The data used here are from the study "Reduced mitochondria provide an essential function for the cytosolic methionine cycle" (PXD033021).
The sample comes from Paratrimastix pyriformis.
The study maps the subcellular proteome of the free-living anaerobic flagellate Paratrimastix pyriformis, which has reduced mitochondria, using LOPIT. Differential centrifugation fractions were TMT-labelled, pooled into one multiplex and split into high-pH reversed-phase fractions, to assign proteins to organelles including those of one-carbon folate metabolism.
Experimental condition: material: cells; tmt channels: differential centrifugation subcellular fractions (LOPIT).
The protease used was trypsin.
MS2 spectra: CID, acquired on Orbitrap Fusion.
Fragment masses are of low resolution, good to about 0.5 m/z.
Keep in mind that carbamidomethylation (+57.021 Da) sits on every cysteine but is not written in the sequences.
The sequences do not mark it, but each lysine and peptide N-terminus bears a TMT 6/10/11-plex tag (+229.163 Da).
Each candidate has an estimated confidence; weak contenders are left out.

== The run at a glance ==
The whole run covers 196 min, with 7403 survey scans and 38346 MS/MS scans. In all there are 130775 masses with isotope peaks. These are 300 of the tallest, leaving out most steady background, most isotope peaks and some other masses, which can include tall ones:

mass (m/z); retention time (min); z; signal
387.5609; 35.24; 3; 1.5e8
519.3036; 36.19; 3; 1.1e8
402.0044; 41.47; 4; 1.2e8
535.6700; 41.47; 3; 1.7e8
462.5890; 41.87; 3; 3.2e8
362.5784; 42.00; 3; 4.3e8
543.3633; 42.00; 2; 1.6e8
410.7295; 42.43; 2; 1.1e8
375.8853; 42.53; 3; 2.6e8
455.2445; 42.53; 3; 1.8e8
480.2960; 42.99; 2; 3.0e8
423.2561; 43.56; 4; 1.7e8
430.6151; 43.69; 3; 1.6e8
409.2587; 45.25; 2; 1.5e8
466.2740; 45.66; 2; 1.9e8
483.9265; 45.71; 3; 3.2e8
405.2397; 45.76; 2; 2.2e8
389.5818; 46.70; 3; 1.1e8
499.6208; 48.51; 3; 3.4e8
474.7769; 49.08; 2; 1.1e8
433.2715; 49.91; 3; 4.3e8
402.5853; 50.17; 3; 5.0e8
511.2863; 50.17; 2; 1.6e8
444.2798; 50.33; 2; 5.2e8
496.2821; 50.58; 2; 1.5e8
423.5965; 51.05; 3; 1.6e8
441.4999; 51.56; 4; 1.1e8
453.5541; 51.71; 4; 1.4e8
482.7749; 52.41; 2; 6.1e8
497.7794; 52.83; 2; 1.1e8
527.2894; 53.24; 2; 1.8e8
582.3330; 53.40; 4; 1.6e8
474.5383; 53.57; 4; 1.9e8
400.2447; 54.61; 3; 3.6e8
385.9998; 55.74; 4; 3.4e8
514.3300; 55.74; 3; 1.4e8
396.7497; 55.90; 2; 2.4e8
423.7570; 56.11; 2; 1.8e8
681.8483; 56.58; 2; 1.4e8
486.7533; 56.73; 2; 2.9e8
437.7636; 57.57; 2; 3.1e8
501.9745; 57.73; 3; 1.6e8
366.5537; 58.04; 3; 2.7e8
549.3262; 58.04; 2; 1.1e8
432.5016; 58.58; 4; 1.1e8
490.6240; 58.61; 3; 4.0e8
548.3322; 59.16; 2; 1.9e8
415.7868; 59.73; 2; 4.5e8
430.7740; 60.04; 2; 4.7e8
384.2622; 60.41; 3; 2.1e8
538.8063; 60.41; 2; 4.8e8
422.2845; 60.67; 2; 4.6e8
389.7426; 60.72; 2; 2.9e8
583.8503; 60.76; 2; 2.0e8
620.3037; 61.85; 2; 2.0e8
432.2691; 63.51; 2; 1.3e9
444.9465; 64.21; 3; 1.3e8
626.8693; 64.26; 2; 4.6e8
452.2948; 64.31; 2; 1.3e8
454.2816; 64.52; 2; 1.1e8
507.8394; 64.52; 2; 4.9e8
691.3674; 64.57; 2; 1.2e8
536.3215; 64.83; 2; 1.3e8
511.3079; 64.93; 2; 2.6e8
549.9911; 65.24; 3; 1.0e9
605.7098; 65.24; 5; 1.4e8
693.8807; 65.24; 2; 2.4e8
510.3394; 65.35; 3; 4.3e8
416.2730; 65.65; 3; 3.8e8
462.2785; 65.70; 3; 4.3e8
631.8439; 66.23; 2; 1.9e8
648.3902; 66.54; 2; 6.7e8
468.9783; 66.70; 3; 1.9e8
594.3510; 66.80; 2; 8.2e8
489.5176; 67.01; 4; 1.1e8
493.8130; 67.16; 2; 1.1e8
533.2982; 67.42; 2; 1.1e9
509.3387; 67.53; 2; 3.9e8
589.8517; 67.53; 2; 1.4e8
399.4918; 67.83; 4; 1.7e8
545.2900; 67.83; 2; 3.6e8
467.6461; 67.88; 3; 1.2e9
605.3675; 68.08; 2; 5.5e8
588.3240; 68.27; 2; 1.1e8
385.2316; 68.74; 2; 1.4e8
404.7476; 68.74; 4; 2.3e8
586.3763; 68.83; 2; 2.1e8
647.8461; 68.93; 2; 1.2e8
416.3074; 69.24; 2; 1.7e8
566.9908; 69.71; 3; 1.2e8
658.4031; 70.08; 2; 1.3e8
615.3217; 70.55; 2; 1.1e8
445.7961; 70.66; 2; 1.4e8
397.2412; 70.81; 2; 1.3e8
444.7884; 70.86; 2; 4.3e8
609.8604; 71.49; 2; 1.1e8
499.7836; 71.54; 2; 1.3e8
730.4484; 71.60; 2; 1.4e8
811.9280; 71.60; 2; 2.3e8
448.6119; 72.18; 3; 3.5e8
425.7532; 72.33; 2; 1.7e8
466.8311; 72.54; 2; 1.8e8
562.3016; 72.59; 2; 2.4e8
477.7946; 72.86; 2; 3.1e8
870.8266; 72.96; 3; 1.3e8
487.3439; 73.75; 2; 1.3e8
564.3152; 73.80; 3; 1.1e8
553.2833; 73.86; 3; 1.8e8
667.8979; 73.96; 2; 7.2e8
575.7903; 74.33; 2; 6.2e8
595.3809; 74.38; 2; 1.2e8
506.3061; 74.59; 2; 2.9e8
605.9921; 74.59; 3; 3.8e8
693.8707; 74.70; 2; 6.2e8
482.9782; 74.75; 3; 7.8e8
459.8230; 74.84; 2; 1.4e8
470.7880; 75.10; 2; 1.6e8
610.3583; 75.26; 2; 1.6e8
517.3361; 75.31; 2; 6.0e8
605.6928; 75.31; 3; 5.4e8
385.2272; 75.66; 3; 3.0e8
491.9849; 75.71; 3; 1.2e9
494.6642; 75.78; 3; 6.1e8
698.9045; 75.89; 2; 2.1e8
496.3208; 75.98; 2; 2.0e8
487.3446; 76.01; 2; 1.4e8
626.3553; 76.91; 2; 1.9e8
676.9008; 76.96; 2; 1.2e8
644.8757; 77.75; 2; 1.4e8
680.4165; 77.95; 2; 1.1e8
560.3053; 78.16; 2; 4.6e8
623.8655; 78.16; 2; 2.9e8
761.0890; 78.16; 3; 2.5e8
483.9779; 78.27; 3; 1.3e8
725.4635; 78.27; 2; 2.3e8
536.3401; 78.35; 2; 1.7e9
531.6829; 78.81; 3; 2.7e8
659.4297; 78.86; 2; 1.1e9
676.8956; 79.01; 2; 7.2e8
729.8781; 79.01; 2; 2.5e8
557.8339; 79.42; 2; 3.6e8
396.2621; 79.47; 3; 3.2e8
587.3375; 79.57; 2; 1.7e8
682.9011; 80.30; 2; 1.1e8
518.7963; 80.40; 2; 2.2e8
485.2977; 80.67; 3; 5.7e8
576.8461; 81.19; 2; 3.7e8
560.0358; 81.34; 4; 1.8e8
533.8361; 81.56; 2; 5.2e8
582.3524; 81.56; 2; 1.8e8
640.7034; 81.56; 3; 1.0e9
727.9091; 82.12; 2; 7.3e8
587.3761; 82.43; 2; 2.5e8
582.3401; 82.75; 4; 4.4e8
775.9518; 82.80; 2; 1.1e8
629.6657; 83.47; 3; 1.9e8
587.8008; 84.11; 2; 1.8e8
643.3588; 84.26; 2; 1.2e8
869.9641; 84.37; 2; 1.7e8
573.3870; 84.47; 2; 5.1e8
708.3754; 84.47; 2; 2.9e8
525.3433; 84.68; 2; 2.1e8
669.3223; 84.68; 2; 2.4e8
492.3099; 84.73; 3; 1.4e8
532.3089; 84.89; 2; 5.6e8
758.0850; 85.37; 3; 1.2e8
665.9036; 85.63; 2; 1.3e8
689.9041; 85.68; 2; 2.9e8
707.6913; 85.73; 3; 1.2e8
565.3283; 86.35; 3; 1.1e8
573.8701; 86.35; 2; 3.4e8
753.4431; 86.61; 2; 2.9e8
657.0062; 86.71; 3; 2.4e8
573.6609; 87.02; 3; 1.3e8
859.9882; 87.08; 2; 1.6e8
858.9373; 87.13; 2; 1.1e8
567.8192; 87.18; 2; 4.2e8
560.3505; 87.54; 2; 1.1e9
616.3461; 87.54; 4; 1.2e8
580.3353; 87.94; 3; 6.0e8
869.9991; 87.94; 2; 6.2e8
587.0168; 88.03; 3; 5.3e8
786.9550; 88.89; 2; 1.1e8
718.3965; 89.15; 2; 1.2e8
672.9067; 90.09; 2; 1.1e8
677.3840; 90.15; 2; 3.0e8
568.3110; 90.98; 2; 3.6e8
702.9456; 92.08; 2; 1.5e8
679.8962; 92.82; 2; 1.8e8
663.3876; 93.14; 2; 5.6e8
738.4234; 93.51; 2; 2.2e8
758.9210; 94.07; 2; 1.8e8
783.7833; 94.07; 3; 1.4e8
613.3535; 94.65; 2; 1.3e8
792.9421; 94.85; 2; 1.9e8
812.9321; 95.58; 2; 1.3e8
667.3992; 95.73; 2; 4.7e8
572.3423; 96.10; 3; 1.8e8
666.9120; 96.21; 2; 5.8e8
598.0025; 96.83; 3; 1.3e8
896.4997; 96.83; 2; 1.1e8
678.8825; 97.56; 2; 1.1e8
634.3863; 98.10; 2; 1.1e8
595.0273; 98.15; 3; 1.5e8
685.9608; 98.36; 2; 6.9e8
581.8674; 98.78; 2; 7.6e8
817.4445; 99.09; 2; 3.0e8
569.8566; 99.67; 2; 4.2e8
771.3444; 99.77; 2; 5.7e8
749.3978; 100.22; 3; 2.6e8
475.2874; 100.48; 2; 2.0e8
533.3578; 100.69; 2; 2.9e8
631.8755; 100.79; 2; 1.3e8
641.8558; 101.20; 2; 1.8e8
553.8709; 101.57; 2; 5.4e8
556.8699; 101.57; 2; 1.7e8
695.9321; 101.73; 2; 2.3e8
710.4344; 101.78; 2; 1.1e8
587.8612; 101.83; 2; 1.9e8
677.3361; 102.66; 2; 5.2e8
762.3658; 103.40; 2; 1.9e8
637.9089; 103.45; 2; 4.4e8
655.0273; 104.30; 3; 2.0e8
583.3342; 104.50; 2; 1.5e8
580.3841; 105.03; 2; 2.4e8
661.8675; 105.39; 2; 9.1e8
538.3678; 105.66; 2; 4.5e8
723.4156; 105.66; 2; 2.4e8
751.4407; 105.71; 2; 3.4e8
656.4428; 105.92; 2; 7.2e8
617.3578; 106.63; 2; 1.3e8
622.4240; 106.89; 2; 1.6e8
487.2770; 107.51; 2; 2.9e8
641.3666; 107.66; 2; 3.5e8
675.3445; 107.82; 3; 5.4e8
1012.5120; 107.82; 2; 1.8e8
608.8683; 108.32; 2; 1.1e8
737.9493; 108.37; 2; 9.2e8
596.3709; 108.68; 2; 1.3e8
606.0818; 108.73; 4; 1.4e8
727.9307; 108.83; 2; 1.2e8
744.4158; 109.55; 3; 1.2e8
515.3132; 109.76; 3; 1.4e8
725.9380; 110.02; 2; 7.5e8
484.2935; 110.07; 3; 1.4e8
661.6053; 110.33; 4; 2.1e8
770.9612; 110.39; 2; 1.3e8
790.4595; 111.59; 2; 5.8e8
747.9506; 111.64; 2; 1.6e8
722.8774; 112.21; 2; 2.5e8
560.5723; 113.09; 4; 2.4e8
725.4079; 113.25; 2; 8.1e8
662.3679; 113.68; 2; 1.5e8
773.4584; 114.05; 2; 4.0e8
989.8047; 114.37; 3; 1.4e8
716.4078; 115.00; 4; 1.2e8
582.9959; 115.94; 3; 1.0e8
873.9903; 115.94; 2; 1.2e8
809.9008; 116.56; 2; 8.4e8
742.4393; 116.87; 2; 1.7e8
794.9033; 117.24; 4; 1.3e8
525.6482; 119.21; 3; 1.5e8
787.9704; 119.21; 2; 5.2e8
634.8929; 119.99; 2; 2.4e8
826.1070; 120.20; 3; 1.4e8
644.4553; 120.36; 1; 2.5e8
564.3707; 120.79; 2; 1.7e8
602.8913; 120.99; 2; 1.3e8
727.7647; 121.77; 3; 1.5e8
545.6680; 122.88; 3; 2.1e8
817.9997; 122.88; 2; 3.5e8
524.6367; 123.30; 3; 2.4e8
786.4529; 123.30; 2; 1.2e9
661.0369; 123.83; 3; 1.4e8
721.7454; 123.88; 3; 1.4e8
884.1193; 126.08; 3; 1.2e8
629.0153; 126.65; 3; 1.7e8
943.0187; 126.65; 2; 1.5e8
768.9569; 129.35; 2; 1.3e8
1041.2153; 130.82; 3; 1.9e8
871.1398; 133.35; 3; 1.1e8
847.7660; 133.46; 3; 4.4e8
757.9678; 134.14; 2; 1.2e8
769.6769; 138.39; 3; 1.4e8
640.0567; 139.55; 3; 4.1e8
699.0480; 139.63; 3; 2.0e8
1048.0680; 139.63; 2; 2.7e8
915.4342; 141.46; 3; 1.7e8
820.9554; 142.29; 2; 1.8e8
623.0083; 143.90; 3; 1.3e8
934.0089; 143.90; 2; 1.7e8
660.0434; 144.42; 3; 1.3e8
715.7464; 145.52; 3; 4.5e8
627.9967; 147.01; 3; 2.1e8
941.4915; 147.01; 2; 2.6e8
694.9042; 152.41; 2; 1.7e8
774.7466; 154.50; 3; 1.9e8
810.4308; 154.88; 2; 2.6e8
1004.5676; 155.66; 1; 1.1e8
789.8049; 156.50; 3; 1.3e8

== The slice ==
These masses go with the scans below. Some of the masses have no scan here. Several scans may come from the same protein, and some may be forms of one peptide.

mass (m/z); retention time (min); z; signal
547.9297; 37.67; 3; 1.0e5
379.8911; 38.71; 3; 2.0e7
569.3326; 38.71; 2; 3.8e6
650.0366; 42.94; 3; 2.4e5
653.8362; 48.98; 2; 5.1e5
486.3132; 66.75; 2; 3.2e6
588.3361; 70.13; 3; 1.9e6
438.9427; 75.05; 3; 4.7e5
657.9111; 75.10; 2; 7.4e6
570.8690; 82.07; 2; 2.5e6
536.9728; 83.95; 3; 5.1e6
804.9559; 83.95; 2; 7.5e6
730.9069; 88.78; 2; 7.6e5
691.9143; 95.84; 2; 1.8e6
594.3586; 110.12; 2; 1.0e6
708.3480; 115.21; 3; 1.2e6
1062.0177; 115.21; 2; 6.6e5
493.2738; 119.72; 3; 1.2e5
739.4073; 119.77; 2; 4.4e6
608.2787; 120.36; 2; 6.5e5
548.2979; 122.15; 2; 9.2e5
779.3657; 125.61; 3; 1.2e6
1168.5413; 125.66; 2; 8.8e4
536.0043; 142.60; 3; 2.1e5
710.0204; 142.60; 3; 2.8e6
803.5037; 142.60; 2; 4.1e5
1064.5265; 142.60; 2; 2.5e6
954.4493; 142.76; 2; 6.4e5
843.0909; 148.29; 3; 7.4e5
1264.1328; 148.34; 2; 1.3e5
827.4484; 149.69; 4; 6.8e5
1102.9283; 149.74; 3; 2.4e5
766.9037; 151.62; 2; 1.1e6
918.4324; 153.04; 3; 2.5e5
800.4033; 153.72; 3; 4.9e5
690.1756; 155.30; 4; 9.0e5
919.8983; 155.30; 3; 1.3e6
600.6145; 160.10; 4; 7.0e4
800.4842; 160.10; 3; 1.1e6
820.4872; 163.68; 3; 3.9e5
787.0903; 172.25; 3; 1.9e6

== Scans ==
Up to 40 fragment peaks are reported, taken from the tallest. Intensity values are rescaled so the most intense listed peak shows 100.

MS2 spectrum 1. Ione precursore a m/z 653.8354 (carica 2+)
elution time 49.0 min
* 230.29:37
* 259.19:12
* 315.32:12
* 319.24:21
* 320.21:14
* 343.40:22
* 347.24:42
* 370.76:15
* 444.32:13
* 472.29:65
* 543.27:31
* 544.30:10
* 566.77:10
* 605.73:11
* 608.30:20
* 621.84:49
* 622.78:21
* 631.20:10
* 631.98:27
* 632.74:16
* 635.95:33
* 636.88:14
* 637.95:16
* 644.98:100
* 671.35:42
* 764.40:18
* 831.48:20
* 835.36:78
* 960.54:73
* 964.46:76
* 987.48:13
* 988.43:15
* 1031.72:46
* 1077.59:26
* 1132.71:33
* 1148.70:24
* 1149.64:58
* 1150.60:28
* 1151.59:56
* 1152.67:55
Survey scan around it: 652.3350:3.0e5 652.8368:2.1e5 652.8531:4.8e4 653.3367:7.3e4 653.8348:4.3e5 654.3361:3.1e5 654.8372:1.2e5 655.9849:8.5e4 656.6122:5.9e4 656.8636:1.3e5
Fragment assignments:
- 644.98: parent-18^2+
- 835.36: y7
- 964.46: y8
- 960.54: b6
- 472.29: b2
- 1031.72: b7
- 347.24: y3
- 671.35: b4
- 1132.71: b8
- 543.27: b3
- 343.40: b1
- 831.48: b5
- 764.40: y6
- 444.32: a2
- 259.19: y2-17
- 315.32: a1
- 544.30: b3 isotope
Proposed sequence: LEAQCEATR 99%

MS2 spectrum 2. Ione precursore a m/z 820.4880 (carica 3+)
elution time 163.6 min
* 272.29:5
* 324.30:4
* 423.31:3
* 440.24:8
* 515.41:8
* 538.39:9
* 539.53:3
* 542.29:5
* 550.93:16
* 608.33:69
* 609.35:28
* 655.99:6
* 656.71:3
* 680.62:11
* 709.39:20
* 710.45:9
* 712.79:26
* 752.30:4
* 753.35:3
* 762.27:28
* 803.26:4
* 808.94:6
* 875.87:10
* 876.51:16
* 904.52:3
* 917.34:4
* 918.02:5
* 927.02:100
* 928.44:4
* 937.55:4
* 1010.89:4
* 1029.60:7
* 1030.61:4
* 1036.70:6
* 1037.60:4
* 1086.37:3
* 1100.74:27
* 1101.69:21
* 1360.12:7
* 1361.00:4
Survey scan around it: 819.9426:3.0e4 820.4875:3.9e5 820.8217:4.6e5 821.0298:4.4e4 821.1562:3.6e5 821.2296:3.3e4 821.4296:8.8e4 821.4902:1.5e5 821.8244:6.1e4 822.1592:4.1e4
Fragment assignments:
- 927.02: b16^2+
- 608.33: y6
- 609.35: y6 isotope
- 762.27: b13^2+
- 1100.74: b9
- 712.79: b12^2+
- 1101.69: b9 isotope
- 709.39: y7
- 876.51: b15^2+
- 550.93: b9^2+
- 680.62: y13^2+
- 710.45: y7 isotope
- 515.41: b8^2+
- 440.24: y4
- 1029.60: b8
- 655.99: b11^2+
- 1036.70: y10
- 272.29: y2
- 1030.61: b8 isotope
- 937.55: y9
- 1010.89: b18^2+
- 1037.60: y10 isotope
- 423.31: y4-17
Proposed sequence: AISTTVNLAPLLVDLTPAPAPR 90%

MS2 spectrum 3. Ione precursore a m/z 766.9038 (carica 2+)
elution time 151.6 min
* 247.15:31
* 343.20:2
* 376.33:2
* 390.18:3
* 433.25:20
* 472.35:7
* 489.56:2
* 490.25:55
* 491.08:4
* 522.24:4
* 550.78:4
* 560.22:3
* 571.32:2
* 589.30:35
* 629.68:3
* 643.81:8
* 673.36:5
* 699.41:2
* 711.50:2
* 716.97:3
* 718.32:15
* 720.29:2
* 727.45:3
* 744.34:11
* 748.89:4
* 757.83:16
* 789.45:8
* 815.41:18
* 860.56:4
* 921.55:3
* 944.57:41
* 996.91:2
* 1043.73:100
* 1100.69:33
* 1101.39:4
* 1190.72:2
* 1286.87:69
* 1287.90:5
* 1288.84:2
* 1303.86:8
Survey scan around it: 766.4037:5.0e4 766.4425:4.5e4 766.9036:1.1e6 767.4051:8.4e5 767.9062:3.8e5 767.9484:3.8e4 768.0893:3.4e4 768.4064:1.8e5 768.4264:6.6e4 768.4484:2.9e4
Fragment assignments:
- 1043.73: y10 or b8
- 490.25: y4
- 944.57: b7
- 589.30: y5
- 1100.69: b9
- 433.25: y3
- 757.83: parent-18^2+
- 491.08: y4 isotope
- 522.24: y10^2+
- 571.32: y5-18
- 1190.72: y11
- 343.20: b1
- 699.41: y6-18
Proposed sequence: LM[Oxidation]GTAPQVGEER 70%

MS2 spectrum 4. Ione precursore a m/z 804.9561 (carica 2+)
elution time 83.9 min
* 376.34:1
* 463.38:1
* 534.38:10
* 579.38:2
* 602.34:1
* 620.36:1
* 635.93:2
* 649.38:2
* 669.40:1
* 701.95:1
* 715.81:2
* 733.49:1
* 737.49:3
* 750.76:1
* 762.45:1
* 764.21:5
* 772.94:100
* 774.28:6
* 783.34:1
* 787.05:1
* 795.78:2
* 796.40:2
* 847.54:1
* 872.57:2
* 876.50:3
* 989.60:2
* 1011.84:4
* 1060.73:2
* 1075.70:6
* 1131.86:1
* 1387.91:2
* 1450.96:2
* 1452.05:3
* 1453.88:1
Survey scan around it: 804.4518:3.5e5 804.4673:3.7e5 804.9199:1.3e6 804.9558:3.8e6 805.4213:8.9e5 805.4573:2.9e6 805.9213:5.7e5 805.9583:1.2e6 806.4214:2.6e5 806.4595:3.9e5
Fragment assignments:
- 534.38: y3
- 1075.70: b8
- 876.50: y6
- 733.49: b5
- 463.38: y2
- 620.36: b4
- 376.34: y1
- 602.34: b4-18
- 847.54: b6
Proposed sequence: TM[Oxidation]AALNLDASK 99%

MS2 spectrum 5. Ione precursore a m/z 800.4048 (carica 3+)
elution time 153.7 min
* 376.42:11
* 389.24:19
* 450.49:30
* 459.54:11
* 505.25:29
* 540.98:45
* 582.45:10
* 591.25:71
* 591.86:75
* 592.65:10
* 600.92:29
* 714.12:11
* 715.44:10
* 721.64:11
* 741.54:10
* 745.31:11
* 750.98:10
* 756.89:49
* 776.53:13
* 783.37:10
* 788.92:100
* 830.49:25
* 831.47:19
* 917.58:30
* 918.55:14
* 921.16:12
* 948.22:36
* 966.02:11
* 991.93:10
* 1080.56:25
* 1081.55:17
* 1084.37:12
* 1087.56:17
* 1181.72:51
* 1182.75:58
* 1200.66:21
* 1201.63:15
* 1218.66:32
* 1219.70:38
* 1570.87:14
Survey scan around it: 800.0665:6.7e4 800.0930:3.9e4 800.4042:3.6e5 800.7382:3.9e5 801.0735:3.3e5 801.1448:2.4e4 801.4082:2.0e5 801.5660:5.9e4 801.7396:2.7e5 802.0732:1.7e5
Fragment assignments:
- 1181.72: b8
- 540.98: b7^2+
- 948.22: b14^2+
- 1218.66: y11
- 917.58: b6
- 505.25: y5
- 830.49: y8
- 1080.56: b7
- 1200.66: y11-18
- 1081.55: b7 isotope
- 1201.63: y11-18 isotope
- 918.55: b6 isotope
- 776.53: b11-18^2+
- 1084.37: b17^2+
- 459.54: b6^2+
- 721.64: b10^2+
- 991.93: b15^2+
- 715.44: y7-18
Proposed sequence: SEWLTAYTPYQPEVSQGTL 90%

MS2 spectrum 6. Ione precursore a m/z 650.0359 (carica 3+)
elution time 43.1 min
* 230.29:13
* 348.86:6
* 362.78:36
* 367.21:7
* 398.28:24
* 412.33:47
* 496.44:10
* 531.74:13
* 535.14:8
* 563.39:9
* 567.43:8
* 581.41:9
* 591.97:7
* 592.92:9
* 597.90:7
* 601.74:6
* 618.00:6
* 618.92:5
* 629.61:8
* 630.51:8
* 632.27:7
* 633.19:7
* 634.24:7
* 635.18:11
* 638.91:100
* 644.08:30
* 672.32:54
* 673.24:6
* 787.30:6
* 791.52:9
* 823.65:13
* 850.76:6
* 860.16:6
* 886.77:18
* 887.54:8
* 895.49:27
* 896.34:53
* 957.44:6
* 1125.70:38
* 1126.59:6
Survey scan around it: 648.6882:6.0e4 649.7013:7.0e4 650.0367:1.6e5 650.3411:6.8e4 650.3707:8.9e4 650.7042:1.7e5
Fragment assignments:
- 638.91: b8^2+
- 672.32: y5
- 412.33: b3^2+
- 1125.70: y10
- 362.78: b2^2+
- 644.08: parent-18^3+
- 823.65: b3 or b11^2+
- 531.74: b6^2+
- 496.44: b5^2+
- 581.41: b7^2+
- 791.52: y12^2+
- 563.39: y10^2+
- 367.21: b1
- 787.30: y6
- 673.24: y5 isotope
- 1126.59: y10 isotope
- 957.44: y8
Proposed sequence: HKVPAAVDHTMQR 99%

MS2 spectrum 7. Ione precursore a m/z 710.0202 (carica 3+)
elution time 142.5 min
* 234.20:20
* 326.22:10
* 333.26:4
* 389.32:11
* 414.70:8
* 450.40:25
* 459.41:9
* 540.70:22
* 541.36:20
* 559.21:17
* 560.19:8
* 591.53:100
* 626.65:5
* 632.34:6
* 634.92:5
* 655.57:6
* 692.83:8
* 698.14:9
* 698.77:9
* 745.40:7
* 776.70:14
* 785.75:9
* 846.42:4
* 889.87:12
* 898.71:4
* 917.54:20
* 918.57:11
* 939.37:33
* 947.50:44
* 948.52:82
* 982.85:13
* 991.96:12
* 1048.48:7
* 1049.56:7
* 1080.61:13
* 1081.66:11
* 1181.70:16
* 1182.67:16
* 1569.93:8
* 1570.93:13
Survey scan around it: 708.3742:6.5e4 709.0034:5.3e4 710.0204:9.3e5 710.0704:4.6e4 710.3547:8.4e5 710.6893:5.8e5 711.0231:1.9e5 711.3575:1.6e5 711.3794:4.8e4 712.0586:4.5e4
Compared with scan 5, the neutral mass is about 271.15 Da lighter. Shared peaks include that scan's b6, b6^2+, b7, b8 and b15^2+. Moved by the same mass: that scan's y5 to 234.20 (y2 here), y8 to 559.21 (y5 here), y11 to 947.50 (y8 here).
Fragment assignments:
- 591.53: b8^2+
- 947.50: y8
- 939.37: b14-18^2+
- 234.20: y2
- 917.54: b6
- 559.21: y5
- 1181.70: b8
- 776.70: b11-18^2+
- 1080.61: b7
- 991.96: b15^2+
- 918.57: b6 isotope
- 459.41: b6^2+
- 785.75: b11^2+
- 560.19: y5 isotope
- 1569.93: b11
- 1048.48: y9
- 745.40: b4
- 632.34: b3
- 846.42: b5
- 898.71: b13^2+
- 333.26: y3
Proposed sequence: SEWLTAYTPYQPEVSQ 99%

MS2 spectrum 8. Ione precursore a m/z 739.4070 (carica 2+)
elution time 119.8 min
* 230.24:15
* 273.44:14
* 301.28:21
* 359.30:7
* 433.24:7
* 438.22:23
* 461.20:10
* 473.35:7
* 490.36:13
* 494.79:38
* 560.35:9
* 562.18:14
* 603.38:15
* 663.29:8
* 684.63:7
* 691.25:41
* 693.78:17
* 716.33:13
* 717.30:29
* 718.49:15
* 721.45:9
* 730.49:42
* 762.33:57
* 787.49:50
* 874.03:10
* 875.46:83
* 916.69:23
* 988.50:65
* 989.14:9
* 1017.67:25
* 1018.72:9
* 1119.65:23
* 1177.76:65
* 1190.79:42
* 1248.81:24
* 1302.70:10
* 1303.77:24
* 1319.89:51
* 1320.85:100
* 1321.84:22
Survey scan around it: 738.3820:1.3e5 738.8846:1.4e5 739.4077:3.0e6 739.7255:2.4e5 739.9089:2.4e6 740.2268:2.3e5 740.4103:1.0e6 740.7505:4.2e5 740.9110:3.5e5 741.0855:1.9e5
Fragment assignments:
- 875.46: b6
- 1177.76: y10
- 988.50: b7
- 762.33: b5
- 787.49: y7
- 730.49: parent-18^2+
- 1190.79: b9
- 691.25: b4
- 1017.67: y9
- 1303.77: b10
- 1119.65: b8
- 916.69: y8
- 301.28: b1
- 603.38: y5
- 562.18: b3
- 273.44: a1
- 490.36: y4
- 716.33: y6
- 461.20: b2
- 1018.72: y9 isotope
- 663.29: a4
- 359.30: y3
- 473.35: y4-17
- 433.24: a2
Proposed sequence: ACTEAILMALR 99%

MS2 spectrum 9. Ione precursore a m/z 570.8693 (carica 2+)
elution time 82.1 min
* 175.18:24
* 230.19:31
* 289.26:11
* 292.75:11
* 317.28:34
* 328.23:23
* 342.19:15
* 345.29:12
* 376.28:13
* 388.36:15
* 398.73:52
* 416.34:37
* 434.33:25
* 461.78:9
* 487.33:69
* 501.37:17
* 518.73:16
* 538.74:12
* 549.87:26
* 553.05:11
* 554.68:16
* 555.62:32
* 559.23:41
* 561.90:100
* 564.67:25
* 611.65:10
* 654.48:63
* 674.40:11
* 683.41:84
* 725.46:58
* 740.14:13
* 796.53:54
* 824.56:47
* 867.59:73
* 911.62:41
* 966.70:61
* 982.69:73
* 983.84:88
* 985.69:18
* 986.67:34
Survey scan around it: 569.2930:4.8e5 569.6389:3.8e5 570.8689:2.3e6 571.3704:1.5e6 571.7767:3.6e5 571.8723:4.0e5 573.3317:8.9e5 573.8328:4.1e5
Fragment assignments:
- 561.90: parent-18^2+
- 683.41: b5
- 867.59: b7
- 487.33: b3
- 654.48: y6
- 966.70: b8
- 725.46: y7
- 796.53: b6
- 824.56: y8
- 416.34: b2
- 317.28: b1
- 175.18: y1
- 388.36: a2
- 345.29: y3
- 289.26: a1
Proposed sequence: SVAPVIAVR 99%

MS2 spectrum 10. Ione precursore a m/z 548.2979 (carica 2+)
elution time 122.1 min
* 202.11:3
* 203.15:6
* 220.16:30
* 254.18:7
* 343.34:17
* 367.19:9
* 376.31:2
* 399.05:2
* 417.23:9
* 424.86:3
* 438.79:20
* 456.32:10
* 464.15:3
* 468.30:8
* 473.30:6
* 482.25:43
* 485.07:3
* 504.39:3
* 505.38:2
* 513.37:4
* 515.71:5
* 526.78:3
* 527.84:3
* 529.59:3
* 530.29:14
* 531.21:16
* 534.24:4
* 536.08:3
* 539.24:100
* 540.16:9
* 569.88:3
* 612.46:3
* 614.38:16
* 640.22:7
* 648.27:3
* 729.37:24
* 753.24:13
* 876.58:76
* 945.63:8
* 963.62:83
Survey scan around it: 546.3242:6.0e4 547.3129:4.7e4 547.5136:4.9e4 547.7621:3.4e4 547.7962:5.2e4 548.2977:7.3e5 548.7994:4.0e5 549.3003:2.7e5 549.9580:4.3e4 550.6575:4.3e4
Fragment assignments:
- 539.24: parent-18^2+
- 963.62: b7
- 876.58: b6
- 482.25: y4
- 220.16: y2
- 729.37: b5
- 343.34: b1
- 614.38: b4
- 753.24: y7
- 456.32: b2
- 367.19: y3
- 945.63: b7-18
- 640.22: y6
- 203.15: y2-17
- 513.37: b3
- 202.11: y2-18
- 464.15: y4-18
Proposed sequence: LLGTDFSN 99%

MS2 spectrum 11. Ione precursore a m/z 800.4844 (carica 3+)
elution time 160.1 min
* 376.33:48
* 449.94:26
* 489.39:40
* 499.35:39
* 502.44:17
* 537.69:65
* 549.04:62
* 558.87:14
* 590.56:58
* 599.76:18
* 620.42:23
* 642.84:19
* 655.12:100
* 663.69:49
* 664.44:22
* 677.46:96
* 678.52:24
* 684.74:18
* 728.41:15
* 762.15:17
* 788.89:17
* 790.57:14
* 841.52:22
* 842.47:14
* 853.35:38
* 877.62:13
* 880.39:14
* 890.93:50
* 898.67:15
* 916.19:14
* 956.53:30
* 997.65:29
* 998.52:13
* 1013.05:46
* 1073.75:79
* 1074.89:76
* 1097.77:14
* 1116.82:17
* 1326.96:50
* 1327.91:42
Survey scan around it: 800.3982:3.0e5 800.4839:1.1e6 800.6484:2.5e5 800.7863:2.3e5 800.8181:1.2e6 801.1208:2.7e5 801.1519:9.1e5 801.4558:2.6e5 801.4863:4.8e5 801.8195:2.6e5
Fragment assignments:
- 655.12: b11-18^2+
- 677.46: y4
- 1073.75: y8
- 549.04: b9^2+
- 590.56: b10-18^2+
- 890.93: b16^2+
- 663.69: b11^2+
- 376.33: y1
- 1013.05: b18^2+
- 489.39: y2
- 499.35: b8^2+
- 956.53: b17^2+
- 997.65: b8
- 449.94: b7^2+
- 678.52: y4 isotope
- 620.42: y3
- 841.52: b6
- 599.76: b10^2+
- 502.44: b3
- 762.15: b13^2+
- 728.41: b5
- 898.67: b7
- 790.57: y5
- 842.47: b6 isotope
- 877.62: y6
- 998.52: b8 isotope
Proposed sequence: NGTLLIGVVTEPVSLGMIK 99%

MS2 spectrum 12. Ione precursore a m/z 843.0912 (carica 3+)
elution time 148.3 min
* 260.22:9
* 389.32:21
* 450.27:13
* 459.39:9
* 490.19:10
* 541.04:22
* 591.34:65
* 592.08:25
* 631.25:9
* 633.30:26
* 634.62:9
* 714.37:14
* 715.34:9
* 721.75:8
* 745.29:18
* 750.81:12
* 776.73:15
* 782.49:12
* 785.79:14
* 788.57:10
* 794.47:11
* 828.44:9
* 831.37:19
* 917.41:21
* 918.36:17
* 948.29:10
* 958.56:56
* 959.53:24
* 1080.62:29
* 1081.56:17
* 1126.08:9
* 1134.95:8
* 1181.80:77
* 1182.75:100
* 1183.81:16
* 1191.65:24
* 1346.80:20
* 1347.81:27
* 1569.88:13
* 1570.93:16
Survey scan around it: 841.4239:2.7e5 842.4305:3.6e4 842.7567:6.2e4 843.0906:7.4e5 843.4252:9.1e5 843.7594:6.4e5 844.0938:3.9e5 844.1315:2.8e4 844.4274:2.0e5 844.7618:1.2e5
Against scan 5, this peptide measures about 128.06 Da heavier. The peaks in common include scan 5's b6, b6^2+, b7, b7^2+, b8, b10^2+ and b14^2+. Shifted by that mass: scan 5's y5 to 633.30 (y6 here), y8 to 958.56 (y9 here), y11 to 1346.80 (y12 here).
Fragment assignments:
- 1181.80: b8
- 591.34: b8^2+
- 958.56: y9
- 1080.62: b7
- 633.30: y6
- 959.53: y9 isotope
- 541.04: b7^2+
- 917.41: b6
- 1346.80: y12
- 745.29: b4
- 1081.56: b7 isotope
- 776.73: b11-18^2+
- 714.37: y7-18
- 785.79: b11^2+
- 1569.88: b11
- 948.29: b14^2+
- 828.44: b5-18
- 260.22: y2
- 459.39: b6^2+
- 721.75: b10^2+
- 1134.95: b18^2+
Proposed sequence: SEWLTAYTPYQPEVSQGTLQ 90%

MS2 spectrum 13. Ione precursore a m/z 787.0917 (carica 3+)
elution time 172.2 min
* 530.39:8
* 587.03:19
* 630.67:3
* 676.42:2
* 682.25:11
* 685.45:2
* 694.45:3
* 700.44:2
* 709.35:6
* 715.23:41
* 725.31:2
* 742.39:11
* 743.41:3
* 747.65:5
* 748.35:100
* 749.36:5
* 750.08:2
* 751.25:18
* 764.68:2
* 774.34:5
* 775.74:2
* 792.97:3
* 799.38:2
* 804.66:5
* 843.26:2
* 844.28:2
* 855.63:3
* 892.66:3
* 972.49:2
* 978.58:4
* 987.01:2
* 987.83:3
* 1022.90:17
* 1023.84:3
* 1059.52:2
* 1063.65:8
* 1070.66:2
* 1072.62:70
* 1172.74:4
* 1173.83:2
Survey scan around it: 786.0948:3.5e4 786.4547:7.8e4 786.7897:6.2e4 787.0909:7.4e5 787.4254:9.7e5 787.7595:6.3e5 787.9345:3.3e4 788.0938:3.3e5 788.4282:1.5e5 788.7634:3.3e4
Fragment assignments:
- 587.03: b9^2+
- 751.25: b12^2+
- 1022.90: b18^2+
- 742.39: b12-18^2+ or b12-17^2+
- 1172.74: b9
- 694.45: b11^2+
- 1173.83: b9 isotope
- 1059.52: b8
- 972.49: y10
Proposed sequence: DVTGTENLISQLDANTAAVVV 60%

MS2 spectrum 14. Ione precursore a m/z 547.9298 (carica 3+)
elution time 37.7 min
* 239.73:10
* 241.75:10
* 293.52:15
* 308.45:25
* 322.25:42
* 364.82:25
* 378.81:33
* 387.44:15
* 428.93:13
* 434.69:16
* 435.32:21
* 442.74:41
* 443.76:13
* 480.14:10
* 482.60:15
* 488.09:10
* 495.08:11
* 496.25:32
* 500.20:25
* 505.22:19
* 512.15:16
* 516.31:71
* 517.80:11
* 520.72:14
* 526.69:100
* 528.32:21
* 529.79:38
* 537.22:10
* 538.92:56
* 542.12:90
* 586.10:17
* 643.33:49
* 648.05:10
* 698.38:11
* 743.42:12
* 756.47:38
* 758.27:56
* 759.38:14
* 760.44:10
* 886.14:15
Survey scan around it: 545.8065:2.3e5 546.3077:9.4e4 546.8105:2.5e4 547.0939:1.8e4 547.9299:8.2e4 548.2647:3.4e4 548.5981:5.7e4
Fragment assignments:
- 542.12: parent-18^3+
- 758.27: y6
- 643.33: b3
- 322.25: b3^2+
- 442.74: b5^2+
- 756.47: b4
- 378.81: b4^2+
- 496.25: b2
- 500.20: y8^2+
- 586.10: y4 or b8^2+
- 759.38: y6 isotope
Proposed sequence: HEFLQGDNCHR 99%

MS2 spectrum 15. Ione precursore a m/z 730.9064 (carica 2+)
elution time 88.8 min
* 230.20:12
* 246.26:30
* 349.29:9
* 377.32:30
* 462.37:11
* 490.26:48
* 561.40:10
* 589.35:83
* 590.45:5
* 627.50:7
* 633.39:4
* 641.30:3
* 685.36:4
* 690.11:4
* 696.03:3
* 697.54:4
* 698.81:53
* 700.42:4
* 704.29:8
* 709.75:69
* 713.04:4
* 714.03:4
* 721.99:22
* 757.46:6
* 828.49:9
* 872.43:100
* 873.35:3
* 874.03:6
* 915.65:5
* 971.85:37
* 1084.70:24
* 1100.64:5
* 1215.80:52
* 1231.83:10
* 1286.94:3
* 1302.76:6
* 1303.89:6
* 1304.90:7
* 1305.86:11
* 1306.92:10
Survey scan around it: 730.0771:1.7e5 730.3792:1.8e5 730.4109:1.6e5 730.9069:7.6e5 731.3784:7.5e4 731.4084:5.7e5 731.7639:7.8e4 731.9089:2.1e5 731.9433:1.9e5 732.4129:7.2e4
Fragment assignments:
- 872.43: y9
- 589.35: b3
- 1215.80: b10
- 490.26: b2
- 971.85: y10
- 246.26: y2
- 377.32: b1
- 1084.70: y11
- 721.99: parent-18^2+
- 462.37: a2
- 561.40: a3
- 349.29: a1
- 828.49: b6
- 704.29: y7
- 1100.64: b9
- 915.65: b7
- 590.45: b3 isotope
- 633.39: y6
- 873.35: y9 isotope
- 1286.94: b11
Proposed sequence: FIVPAASGQDAR 99%

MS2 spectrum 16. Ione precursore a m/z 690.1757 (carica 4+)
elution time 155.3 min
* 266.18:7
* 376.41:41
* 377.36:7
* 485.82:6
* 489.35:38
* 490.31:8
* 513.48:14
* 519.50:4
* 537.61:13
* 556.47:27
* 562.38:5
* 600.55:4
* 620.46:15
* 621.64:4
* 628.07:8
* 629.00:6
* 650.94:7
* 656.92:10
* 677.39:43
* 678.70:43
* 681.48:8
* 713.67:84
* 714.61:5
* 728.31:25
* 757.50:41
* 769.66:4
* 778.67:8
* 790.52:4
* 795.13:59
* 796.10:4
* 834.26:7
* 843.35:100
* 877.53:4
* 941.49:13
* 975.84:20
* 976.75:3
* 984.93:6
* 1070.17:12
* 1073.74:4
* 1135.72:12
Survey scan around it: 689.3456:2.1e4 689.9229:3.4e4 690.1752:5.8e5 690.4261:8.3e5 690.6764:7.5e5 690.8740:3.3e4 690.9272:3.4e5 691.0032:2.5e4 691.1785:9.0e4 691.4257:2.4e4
Relative to scan 11, this peptide measures about 358.24 Da heavier. Shared peaks include scan 11's y1, y2, y3, y4, y5, y6 and y8. Shifted by that mass, divided by the ion's charge: that scan's b8^2+ to 678.70 (b9^2+ here), b9^2+ to 728.31 (b10^2+ here), b10^2+ to 778.67 (b11^2+ here), b13^2+ to 941.49 (b14^2+ here).
Fragment assignments:
- 843.35: b12^2+
- 677.39: y4
- 678.70: b9^2+
- 376.41: y1
- 489.35: y2
- 728.31: b10^2+
- 975.84: b15-18^2+
- 620.46: y3
- 537.61: y8^2+
- 941.49: b14^2+
- 490.31: y2 isotope
- 778.67: b11^2+
- 377.36: y1 isotope
- 834.26: b12-18^2+
- 984.93: b15^2+
- 790.52: y5
- 1073.74: y8
- 621.64: y3 isotope
- 600.55: b7^2+
- 877.53: y6
- 769.66: b11-18^2+
Proposed sequence: KN[Deamidated]GTLLIGVVTEPVSLGMIK 90%

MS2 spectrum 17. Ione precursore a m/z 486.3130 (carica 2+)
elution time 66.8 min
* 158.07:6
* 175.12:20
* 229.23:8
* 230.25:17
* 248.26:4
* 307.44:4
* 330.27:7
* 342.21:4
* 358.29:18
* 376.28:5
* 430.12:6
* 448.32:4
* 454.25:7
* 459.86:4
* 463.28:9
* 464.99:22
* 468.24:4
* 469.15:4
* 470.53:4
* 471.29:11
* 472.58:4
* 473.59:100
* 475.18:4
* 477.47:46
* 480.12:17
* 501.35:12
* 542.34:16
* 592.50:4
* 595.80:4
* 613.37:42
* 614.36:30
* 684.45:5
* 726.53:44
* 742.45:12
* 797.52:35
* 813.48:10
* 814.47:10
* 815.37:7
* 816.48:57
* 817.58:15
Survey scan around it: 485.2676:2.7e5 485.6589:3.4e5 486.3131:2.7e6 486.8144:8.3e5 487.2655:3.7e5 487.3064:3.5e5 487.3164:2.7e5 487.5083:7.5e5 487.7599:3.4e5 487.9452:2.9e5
Fragment assignments:
- 477.47: parent-18^2+
- 613.37: b4
- 797.52: b6
- 614.36: y6
- 175.12: y1
- 358.29: b1
- 542.34: b3
- 501.35: y5
- 471.29: b2
- 330.27: a1
- 454.25: b2-17
- 158.07: y1-17
- 684.45: b5
- 342.21: y3-17
Proposed sequence: QIAAALR 80%; alternatively QLAAALR 10%; alternatively QLAAAIR 10%
The sequence fits with Ile and with Leu.

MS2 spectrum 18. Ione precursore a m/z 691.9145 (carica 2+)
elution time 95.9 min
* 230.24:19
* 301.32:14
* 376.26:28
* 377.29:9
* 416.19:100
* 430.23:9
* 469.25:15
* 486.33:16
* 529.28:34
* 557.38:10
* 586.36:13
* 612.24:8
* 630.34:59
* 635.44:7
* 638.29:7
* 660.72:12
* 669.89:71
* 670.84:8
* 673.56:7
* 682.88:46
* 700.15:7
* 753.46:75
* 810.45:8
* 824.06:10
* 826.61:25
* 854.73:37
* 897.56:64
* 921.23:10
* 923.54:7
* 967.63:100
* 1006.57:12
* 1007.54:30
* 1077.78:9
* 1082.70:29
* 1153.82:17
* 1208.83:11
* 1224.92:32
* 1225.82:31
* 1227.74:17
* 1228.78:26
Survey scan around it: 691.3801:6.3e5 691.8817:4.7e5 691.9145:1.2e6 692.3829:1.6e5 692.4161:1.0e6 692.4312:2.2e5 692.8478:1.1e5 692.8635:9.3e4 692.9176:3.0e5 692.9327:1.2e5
Fragment assignments:
- 967.63: y9
- 416.19: b2
- 753.46: y7
- 897.56: b7
- 630.34: b4
- 682.88: parent-18^2+
- 854.73: y8
- 529.28: b3
- 1082.70: y10
- 826.61: b6
- 486.33: y4
- 469.25: y4-17
- 301.32: b1
- 1208.83: b10
- 557.38: y5
- 1077.78: b9-18
- 612.24: b4-18
- 638.29: y6-18
Proposed sequence: ADLTPVAPTLR 99%

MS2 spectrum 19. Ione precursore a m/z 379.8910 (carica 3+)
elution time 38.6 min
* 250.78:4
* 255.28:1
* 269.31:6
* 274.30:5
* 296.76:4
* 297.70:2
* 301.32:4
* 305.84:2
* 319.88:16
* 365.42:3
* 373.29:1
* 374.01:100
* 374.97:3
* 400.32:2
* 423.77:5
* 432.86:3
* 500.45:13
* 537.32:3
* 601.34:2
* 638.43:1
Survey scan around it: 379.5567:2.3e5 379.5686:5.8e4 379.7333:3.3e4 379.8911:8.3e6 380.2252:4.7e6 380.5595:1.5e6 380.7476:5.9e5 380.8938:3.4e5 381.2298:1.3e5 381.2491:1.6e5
Fragment assignments:
- 374.01: parent-18^3+
- 319.88: b4^2+
- 500.45: y4
- 269.31: b3^2+
- 423.77: b6-18^2+
- 274.30: y2
- 250.78: y4^2+
- 432.86: b6^2+
- 537.32: b3
- 400.32: b2
- 601.34: y5
- 638.43: b4
Proposed sequence: VAHTPEVR 95%

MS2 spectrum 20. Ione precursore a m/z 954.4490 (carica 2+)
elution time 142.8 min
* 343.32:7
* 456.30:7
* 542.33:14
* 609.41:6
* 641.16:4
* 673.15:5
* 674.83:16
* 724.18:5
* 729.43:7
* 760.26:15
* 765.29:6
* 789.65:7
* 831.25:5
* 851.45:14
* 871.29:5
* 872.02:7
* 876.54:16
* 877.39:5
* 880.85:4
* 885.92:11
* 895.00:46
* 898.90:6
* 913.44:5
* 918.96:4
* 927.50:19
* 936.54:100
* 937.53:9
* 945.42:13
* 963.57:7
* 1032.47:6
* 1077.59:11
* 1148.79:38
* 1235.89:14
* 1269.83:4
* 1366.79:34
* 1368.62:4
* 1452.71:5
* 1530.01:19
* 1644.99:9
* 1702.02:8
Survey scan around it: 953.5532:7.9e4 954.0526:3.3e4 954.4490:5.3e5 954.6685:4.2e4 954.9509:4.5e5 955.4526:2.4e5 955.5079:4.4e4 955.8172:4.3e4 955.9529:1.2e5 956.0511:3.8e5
Against scan 10, the neutral mass is about 812.30 Da heavier. Shared peaks include scan 10's b1, b2, b5, b6 and b7. Moved by the same mass: that scan's y2 to 1032.47 (y10 here), y6 to 1452.71 (y14 here).
Fragment assignments:
- 1148.79: b9
- 1366.79: b11
- 927.50: y9-18
- 1530.01: b12
- 876.54: b6
- 760.26: y7
- 542.33: y5
- 1235.89: b10
- 1077.59: b8
- 1644.99: b13
- 1702.02: b14
- 456.30: b2
- 343.32: b1
- 963.57: b7
- 729.43: b5
- 1032.47: y10
- 673.15: y6
- 831.25: y8
- 1452.71: y14
- 877.39: b6 isotope
Proposed sequence: LLGTDFSNASMYDGST 99%

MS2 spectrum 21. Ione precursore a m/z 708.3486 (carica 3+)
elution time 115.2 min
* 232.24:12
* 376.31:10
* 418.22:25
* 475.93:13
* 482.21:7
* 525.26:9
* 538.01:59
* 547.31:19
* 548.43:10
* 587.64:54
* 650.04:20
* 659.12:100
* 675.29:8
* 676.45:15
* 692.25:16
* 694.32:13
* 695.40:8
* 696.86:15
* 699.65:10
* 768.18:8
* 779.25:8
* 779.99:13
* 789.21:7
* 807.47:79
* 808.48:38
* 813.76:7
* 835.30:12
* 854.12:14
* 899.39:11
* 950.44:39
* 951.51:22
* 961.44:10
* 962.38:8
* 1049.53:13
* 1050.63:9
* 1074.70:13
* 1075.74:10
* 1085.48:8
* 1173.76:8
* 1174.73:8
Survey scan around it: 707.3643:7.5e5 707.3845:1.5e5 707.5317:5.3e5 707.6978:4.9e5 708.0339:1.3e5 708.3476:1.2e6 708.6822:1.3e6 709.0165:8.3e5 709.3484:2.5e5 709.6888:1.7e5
Fragment assignments:
- 659.12: y12^2+
- 807.47: b5
- 538.01: b8^2+
- 587.64: b9^2+
- 950.44: y8
- 808.48: b5 isotope
- 418.22: y4
- 951.51: y8 isotope
- 650.04: y12-18^2+
- 547.31: y5
- 676.45: b4-18
- 475.93: y8^2+
- 779.99: b12-18^2+
- 1074.70: b8
- 1049.53: y9
- 694.32: b4
- 835.30: y7
- 232.24: y2
- 961.44: b7
- 1075.74: b8 isotope
- 1050.63: y9 isotope
- 525.26: y9^2+
- 675.29: y6
- 1173.76: b9
- 962.38: b7 isotope
- 789.21: b12^2+
Proposed sequence: FESTLPGLVDCQEGEGR 99%

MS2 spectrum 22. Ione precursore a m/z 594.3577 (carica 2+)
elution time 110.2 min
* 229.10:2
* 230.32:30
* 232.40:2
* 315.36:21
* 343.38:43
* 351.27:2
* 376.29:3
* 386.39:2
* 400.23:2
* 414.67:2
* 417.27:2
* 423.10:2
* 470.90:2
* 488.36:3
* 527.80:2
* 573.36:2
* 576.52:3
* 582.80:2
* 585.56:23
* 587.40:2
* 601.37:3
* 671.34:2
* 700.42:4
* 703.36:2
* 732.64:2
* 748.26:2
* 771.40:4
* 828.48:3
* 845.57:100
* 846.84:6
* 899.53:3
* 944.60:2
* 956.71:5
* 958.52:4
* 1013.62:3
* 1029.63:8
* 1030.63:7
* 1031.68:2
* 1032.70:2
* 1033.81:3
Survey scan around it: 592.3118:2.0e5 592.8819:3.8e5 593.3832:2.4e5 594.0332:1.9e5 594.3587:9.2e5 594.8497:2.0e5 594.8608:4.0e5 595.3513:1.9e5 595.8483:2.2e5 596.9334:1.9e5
Fragment assignments:
- 845.57: y9
- 343.38: b1
- 585.56: parent-18^2+
- 315.36: a1
- 956.71: b8
- 771.40: b5
- 700.42: b4
- 488.36: y6
- 899.53: b7
- 1013.62: b9
- 601.37: y7
- 748.26: y8
- 400.23: y5-17
- 417.27: y5
Proposed sequence: LPFLAGAGGR 99%

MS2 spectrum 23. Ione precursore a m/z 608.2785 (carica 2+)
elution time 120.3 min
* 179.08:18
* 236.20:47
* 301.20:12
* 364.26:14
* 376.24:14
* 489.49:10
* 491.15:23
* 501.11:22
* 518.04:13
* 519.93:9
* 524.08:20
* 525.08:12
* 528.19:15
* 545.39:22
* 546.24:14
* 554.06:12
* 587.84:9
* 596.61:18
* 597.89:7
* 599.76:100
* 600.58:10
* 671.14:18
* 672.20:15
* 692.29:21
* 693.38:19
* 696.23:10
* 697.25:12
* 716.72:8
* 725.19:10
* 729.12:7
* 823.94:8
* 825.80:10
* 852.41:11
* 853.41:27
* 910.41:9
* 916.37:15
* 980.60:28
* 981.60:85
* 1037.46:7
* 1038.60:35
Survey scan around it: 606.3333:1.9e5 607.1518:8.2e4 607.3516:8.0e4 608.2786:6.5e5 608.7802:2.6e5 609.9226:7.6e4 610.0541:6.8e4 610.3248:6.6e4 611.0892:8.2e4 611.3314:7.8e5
Fragment assignments:
- 599.76: parent-18^2+
- 236.20: y2
- 980.60: b7
- 545.39: b3
- 692.29: b4
- 524.08: y5
- 179.08: y1
- 671.14: y6
- 364.26: y4
- 301.20: b1
- 852.41: b5
- 1037.46: b8
Proposed sequence: APFFCGAGC 99%

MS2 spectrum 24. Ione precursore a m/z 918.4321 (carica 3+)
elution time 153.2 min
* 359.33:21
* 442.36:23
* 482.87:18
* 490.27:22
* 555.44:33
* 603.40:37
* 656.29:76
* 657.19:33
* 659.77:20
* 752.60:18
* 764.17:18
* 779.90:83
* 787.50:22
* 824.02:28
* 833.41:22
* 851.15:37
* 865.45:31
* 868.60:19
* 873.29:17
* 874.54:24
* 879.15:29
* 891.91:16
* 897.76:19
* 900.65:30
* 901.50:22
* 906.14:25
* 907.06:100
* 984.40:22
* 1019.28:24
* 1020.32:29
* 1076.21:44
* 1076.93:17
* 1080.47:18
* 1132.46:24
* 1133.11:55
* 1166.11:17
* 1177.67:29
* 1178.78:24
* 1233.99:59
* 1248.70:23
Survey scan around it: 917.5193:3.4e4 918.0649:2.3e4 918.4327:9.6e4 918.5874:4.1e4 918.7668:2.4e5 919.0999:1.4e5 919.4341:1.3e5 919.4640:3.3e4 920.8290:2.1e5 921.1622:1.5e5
Compared with scan 8, this peptide measures about 1275.48 Da heavier. Shared peaks include scan 8's y3, y4, y5, y7 and y10.
Fragment assignments:
- 779.90: b13-18^2+
- 1233.99: b21^2+
- 1076.21: b18^2+
- 603.40: y5
- 1177.67: y10
- 1132.46: b19^2+
- 1178.78: y10 isotope
- 1248.70: y11
- 787.50: y7
- 833.41: b6-18
- 490.27: y4
- 359.33: y3
Proposed sequence: DFSNASMYDGSTACTEAILMALR 90%

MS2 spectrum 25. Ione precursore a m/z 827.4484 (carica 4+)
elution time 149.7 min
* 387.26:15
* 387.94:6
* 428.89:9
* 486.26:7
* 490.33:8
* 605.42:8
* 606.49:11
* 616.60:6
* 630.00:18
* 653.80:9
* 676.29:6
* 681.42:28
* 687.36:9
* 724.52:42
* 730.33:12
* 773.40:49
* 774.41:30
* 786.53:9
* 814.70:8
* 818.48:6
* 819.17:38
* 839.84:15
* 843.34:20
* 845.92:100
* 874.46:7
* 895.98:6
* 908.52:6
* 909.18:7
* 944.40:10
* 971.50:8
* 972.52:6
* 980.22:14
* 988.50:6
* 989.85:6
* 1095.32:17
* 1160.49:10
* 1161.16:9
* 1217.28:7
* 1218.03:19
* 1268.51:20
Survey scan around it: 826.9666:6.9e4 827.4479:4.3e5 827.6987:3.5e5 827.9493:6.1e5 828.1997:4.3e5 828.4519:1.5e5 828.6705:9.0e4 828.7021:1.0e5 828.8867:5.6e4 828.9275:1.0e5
Fragment assignments:
- 773.40: y5
- 774.41: y5 isotope
- 843.34: b11^2+
- 387.26: y5^2+
- 944.40: b13^2+
- 1160.49: b17^2+
- 786.53: b10^2+
- 605.42: y3
- 971.50: y7-17
- 1217.28: b18^2+
- 874.46: y6
- 616.60: b7^2+
- 676.29: y4
- 988.50: y7
- 908.52: b12^2+
- 972.52: y7-17 isotope
Proposed sequence: LFGKPDDNLLIMAATEMNTPADNK 99%

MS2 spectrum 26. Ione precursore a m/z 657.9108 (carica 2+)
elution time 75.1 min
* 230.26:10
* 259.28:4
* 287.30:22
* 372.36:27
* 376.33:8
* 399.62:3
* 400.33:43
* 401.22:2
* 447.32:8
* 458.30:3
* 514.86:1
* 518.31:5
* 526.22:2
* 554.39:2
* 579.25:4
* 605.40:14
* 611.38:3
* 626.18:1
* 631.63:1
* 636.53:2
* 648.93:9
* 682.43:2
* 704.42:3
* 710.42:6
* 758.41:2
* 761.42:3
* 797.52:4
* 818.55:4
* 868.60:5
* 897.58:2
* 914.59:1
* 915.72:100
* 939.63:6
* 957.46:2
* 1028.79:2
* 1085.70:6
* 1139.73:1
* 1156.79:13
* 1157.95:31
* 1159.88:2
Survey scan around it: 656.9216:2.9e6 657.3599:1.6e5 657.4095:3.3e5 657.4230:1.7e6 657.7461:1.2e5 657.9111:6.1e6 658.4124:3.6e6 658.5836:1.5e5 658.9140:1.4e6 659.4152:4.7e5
Fragment assignments:
- 915.72: y8
- 400.33: b2
- 372.36: a2
- 287.30: b1
- 605.40: y4
- 648.93: parent-18^2+
- 376.33: y1
- 447.32: y2
- 939.63: b9
- 710.42: b6
- 868.60: b8
- 518.31: y3
- 818.55: y7
- 259.28: a1
- 797.52: b7
- 761.42: y6
- 611.38: b5
- 458.30: y8^2+
- 704.42: y5
- 1028.79: y9
- 682.43: a6
- 554.39: b4
- 897.58: y8-18
- 401.22: b2 isotope
Proposed sequence: GLPGGVSAAK 99%

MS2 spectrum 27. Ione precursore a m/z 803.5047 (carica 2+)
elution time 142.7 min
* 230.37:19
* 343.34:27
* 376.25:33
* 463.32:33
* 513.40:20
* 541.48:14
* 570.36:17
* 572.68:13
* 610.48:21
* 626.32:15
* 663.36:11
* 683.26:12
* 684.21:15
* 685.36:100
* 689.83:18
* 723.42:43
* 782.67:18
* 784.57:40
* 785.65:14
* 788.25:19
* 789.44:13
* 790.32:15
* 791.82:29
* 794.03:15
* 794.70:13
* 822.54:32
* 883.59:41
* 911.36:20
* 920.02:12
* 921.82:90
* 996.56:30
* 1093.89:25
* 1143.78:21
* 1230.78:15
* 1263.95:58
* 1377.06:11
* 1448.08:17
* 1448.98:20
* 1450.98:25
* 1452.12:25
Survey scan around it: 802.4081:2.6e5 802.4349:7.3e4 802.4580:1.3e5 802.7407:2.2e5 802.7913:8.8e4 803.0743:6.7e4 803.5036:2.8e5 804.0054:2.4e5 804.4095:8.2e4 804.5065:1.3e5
Fragment assignments:
- 685.36: b5
- 921.82: y6
- 1263.95: y10
- 723.42: y4
- 883.59: b7
- 784.57: b6
- 463.32: y2
- 376.25: y1
- 822.54: y5
- 996.56: b8
- 343.34: b1
- 1093.89: y8
- 610.48: y3
- 1143.78: b9
- 513.40: b3
- 570.36: b4
- 1230.78: b10
- 785.65: b6 isotope
- 794.70: parent-18^2+
Proposed sequence: IGLGDVVLFSK 99%

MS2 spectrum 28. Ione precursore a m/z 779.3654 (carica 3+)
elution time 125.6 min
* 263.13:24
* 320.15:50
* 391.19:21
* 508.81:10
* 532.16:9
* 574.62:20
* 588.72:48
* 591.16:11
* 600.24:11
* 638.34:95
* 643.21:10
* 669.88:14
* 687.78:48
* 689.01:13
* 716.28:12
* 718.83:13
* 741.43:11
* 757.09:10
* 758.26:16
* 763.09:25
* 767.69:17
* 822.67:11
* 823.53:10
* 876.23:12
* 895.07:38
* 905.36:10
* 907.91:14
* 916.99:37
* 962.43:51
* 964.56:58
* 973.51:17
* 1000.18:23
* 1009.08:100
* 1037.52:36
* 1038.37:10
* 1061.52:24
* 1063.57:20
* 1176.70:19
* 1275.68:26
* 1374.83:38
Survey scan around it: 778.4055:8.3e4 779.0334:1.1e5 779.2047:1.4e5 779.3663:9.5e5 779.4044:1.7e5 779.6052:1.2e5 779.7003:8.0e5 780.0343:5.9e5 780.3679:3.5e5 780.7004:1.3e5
Fragment assignments:
- 1009.08: b18^2+
- 638.34: b10^2+
- 964.56: b17-18^2+
- 962.43: y10
- 320.15: y3
- 687.78: b11^2+
- 1374.83: b11
- 916.99: b16^2+
- 1037.52: b19^2+
- 1275.68: b10
- 263.13: y2
- 1061.52: y11
- 1000.18: b18-18^2+
- 391.19: y4
- 1063.57: b8
- 973.51: b17^2+
- 907.91: b16-18^2+
- 716.28: b12^2+
- 600.24: b4
- 591.16: y6
- 905.36: y9
Proposed sequence: SPGEMGCDIVVGEGQSLAGPM[Oxidation] 99%

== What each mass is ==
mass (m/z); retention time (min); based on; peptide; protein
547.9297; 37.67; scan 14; HEFLQGDNCHR; Microtubule-associated protein 1A (A0ABQ8UN32)
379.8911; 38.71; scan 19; VAHTPEVR; glycine dehydrogenase (aminomethyl-transferring) (A0ABQ8UMW0)
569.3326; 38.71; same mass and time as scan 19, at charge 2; VAHTPEVR; glycine dehydrogenase (aminomethyl-transferring) (A0ABQ8UMW0)
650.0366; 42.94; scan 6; HKVPAAVDHTMQR; glycine dehydrogenase (aminomethyl-transferring) (A0ABQ8UMW0)
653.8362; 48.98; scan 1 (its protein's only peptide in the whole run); LEAQCEATR; Uncharacterized protein (A0ABQ8UT70) (rests on one peptide)
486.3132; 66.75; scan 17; QIAAALR (I or L uncertain); Microtubule-associated protein 1A (A0ABQ8UN32)
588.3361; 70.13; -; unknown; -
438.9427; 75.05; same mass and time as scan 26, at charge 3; GLPGGVSAAK; glycine dehydrogenase (aminomethyl-transferring) (A0ABQ8UMW0)
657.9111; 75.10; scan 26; GLPGGVSAAK; glycine dehydrogenase (aminomethyl-transferring) (A0ABQ8UMW0)
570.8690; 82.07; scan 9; SVAPVIAVR; Uncharacterized protein (A0ABQ8UQA8)
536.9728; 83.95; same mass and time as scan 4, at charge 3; TM[Oxidation]AALNLDASK; glycine dehydrogenase (aminomethyl-transferring) (A0ABQ8UMW0)
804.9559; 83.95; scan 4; TM[Oxidation]AALNLDASK; glycine dehydrogenase (aminomethyl-transferring) (A0ABQ8UMW0)
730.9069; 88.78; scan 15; FIVPAASGQDAR; Microtubule-associated protein 1A (A0ABQ8UN32)
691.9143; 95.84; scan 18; ADLTPVAPTLR; Uncharacterized protein (A0ABQ8UQA8)
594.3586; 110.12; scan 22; LPFLAGAGGR; Uncharacterized protein (A0ABQ8UQA8)
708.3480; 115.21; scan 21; FESTLPGLVDCQEGEGR; Uncharacterized protein (A0ABQ8UQA8)
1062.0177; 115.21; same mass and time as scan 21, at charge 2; FESTLPGLVDCQEGEGR; Uncharacterized protein (A0ABQ8UQA8)
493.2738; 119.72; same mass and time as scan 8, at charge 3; ACTEAILMALR; glycine dehydrogenase (aminomethyl-transferring) (A0ABQ8UMW0)
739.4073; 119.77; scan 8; ACTEAILMALR; glycine dehydrogenase (aminomethyl-transferring) (A0ABQ8UMW0)
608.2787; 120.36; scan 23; APFFCGAGC; glycine dehydrogenase (aminomethyl-transferring) (A0ABQ8UMW0)
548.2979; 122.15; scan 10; LLGTDFSN; glycine dehydrogenase (aminomethyl-transferring) (A0ABQ8UMW0)
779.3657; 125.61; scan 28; SPGEMGCDIVVGEGQSLAGPM[Oxidation]; glycine dehydrogenase (aminomethyl-transferring) (A0ABQ8UMW0)
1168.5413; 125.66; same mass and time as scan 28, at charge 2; SPGEMGCDIVVGEGQSLAGPM[Oxidation]; glycine dehydrogenase (aminomethyl-transferring) (A0ABQ8UMW0)
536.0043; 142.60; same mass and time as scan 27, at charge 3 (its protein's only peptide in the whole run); IGLGDVVLFSK; S1-like domain-containing protein (A0ABQ8URR8) (rests on one peptide)
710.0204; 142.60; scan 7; SEWLTAYTPYQPEVSQ; glycine dehydrogenase (aminomethyl-transferring) (A0ABQ8UMW0)
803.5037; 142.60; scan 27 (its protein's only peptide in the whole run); IGLGDVVLFSK; S1-like domain-containing protein (A0ABQ8URR8) (rests on one peptide)
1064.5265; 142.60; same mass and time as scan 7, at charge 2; SEWLTAYTPYQPEVSQ; glycine dehydrogenase (aminomethyl-transferring) (A0ABQ8UMW0)
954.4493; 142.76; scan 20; LLGTDFSNASMYDGST; glycine dehydrogenase (aminomethyl-transferring) (A0ABQ8UMW0)
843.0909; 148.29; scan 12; SEWLTAYTPYQPEVSQGTLQ; glycine dehydrogenase (aminomethyl-transferring) (A0ABQ8UMW0)
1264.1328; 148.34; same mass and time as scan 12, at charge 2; SEWLTAYTPYQPEVSQGTLQ; glycine dehydrogenase (aminomethyl-transferring) (A0ABQ8UMW0)
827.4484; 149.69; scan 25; LFGKPDDNLLIMAATEMNTPADNK; glycine dehydrogenase (aminomethyl-transferring) (A0ABQ8UMW0)
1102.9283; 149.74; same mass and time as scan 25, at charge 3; LFGKPDDNLLIMAATEMNTPADNK; glycine dehydrogenase (aminomethyl-transferring) (A0ABQ8UMW0)
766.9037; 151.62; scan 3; LM[Oxidation]GTAPQVGEER (uncertain); Uncharacterized protein (A0ABQ8UQA8), if the peptide is right
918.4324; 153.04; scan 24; DFSNASMYDGSTACTEAILMALR; glycine dehydrogenase (aminomethyl-transferring) (A0ABQ8UMW0)
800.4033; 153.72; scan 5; SEWLTAYTPYQPEVSQGTL; glycine dehydrogenase (aminomethyl-transferring) (A0ABQ8UMW0)
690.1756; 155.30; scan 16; KN[Deamidated]GTLLIGVVTEPVSLGMIK; glycine dehydrogenase (aminomethyl-transferring) (A0ABQ8UMW0)
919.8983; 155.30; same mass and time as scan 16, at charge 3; KN[Deamidated]GTLLIGVVTEPVSLGMIK; glycine dehydrogenase (aminomethyl-transferring) (A0ABQ8UMW0)
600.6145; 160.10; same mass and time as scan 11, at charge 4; NGTLLIGVVTEPVSLGMIK; glycine dehydrogenase (aminomethyl-transferring) (A0ABQ8UMW0)
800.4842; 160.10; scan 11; NGTLLIGVVTEPVSLGMIK; glycine dehydrogenase (aminomethyl-transferring) (A0ABQ8UMW0)
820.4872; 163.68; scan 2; AISTTVNLAPLLVDLTPAPAPR; Uncharacterized protein (A0ABQ8UQA8)
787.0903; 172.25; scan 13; DVTGTENLISQLDANTAAVVV (uncertain); glycine dehydrogenase (aminomethyl-transferring) (A0ABQ8UMW0), if the peptide is right

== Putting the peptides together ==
- Scans 2, 9, 18, 21 and 22: 5 peptides of Uncharacterized protein (PAPYR_4589, A0ABQ8UQA8). These scans cover residues 761-771, 970-991, 1212-1220, 1286-1295 and 3084-3100 of its 3415 residues. Scan 3 may belong here too.
- Scans 4, 5, 6, 7, 8, 10, 11, 12, 16, 19, 20, 23, 24, 25, 26 and 28: 16 peptides of glycine dehydrogenase (aminomethyl-transferring) (PAPYR_3126, A0ABQ8UMW0). These scans cover residues 34-41, 86-105, 108-140, 152-178, 260-300, 418-427 and 446-469 of its 479 residues. Scan 13 may belong here too.
- Scans 14, 15 and 17: 3 peptides of Microtubule-associated protein 1A (PAPYR_5500, A0ABQ8UN32). These scans cover residues 716-726, 754-765 and 1057-1063 of its 1109 residues.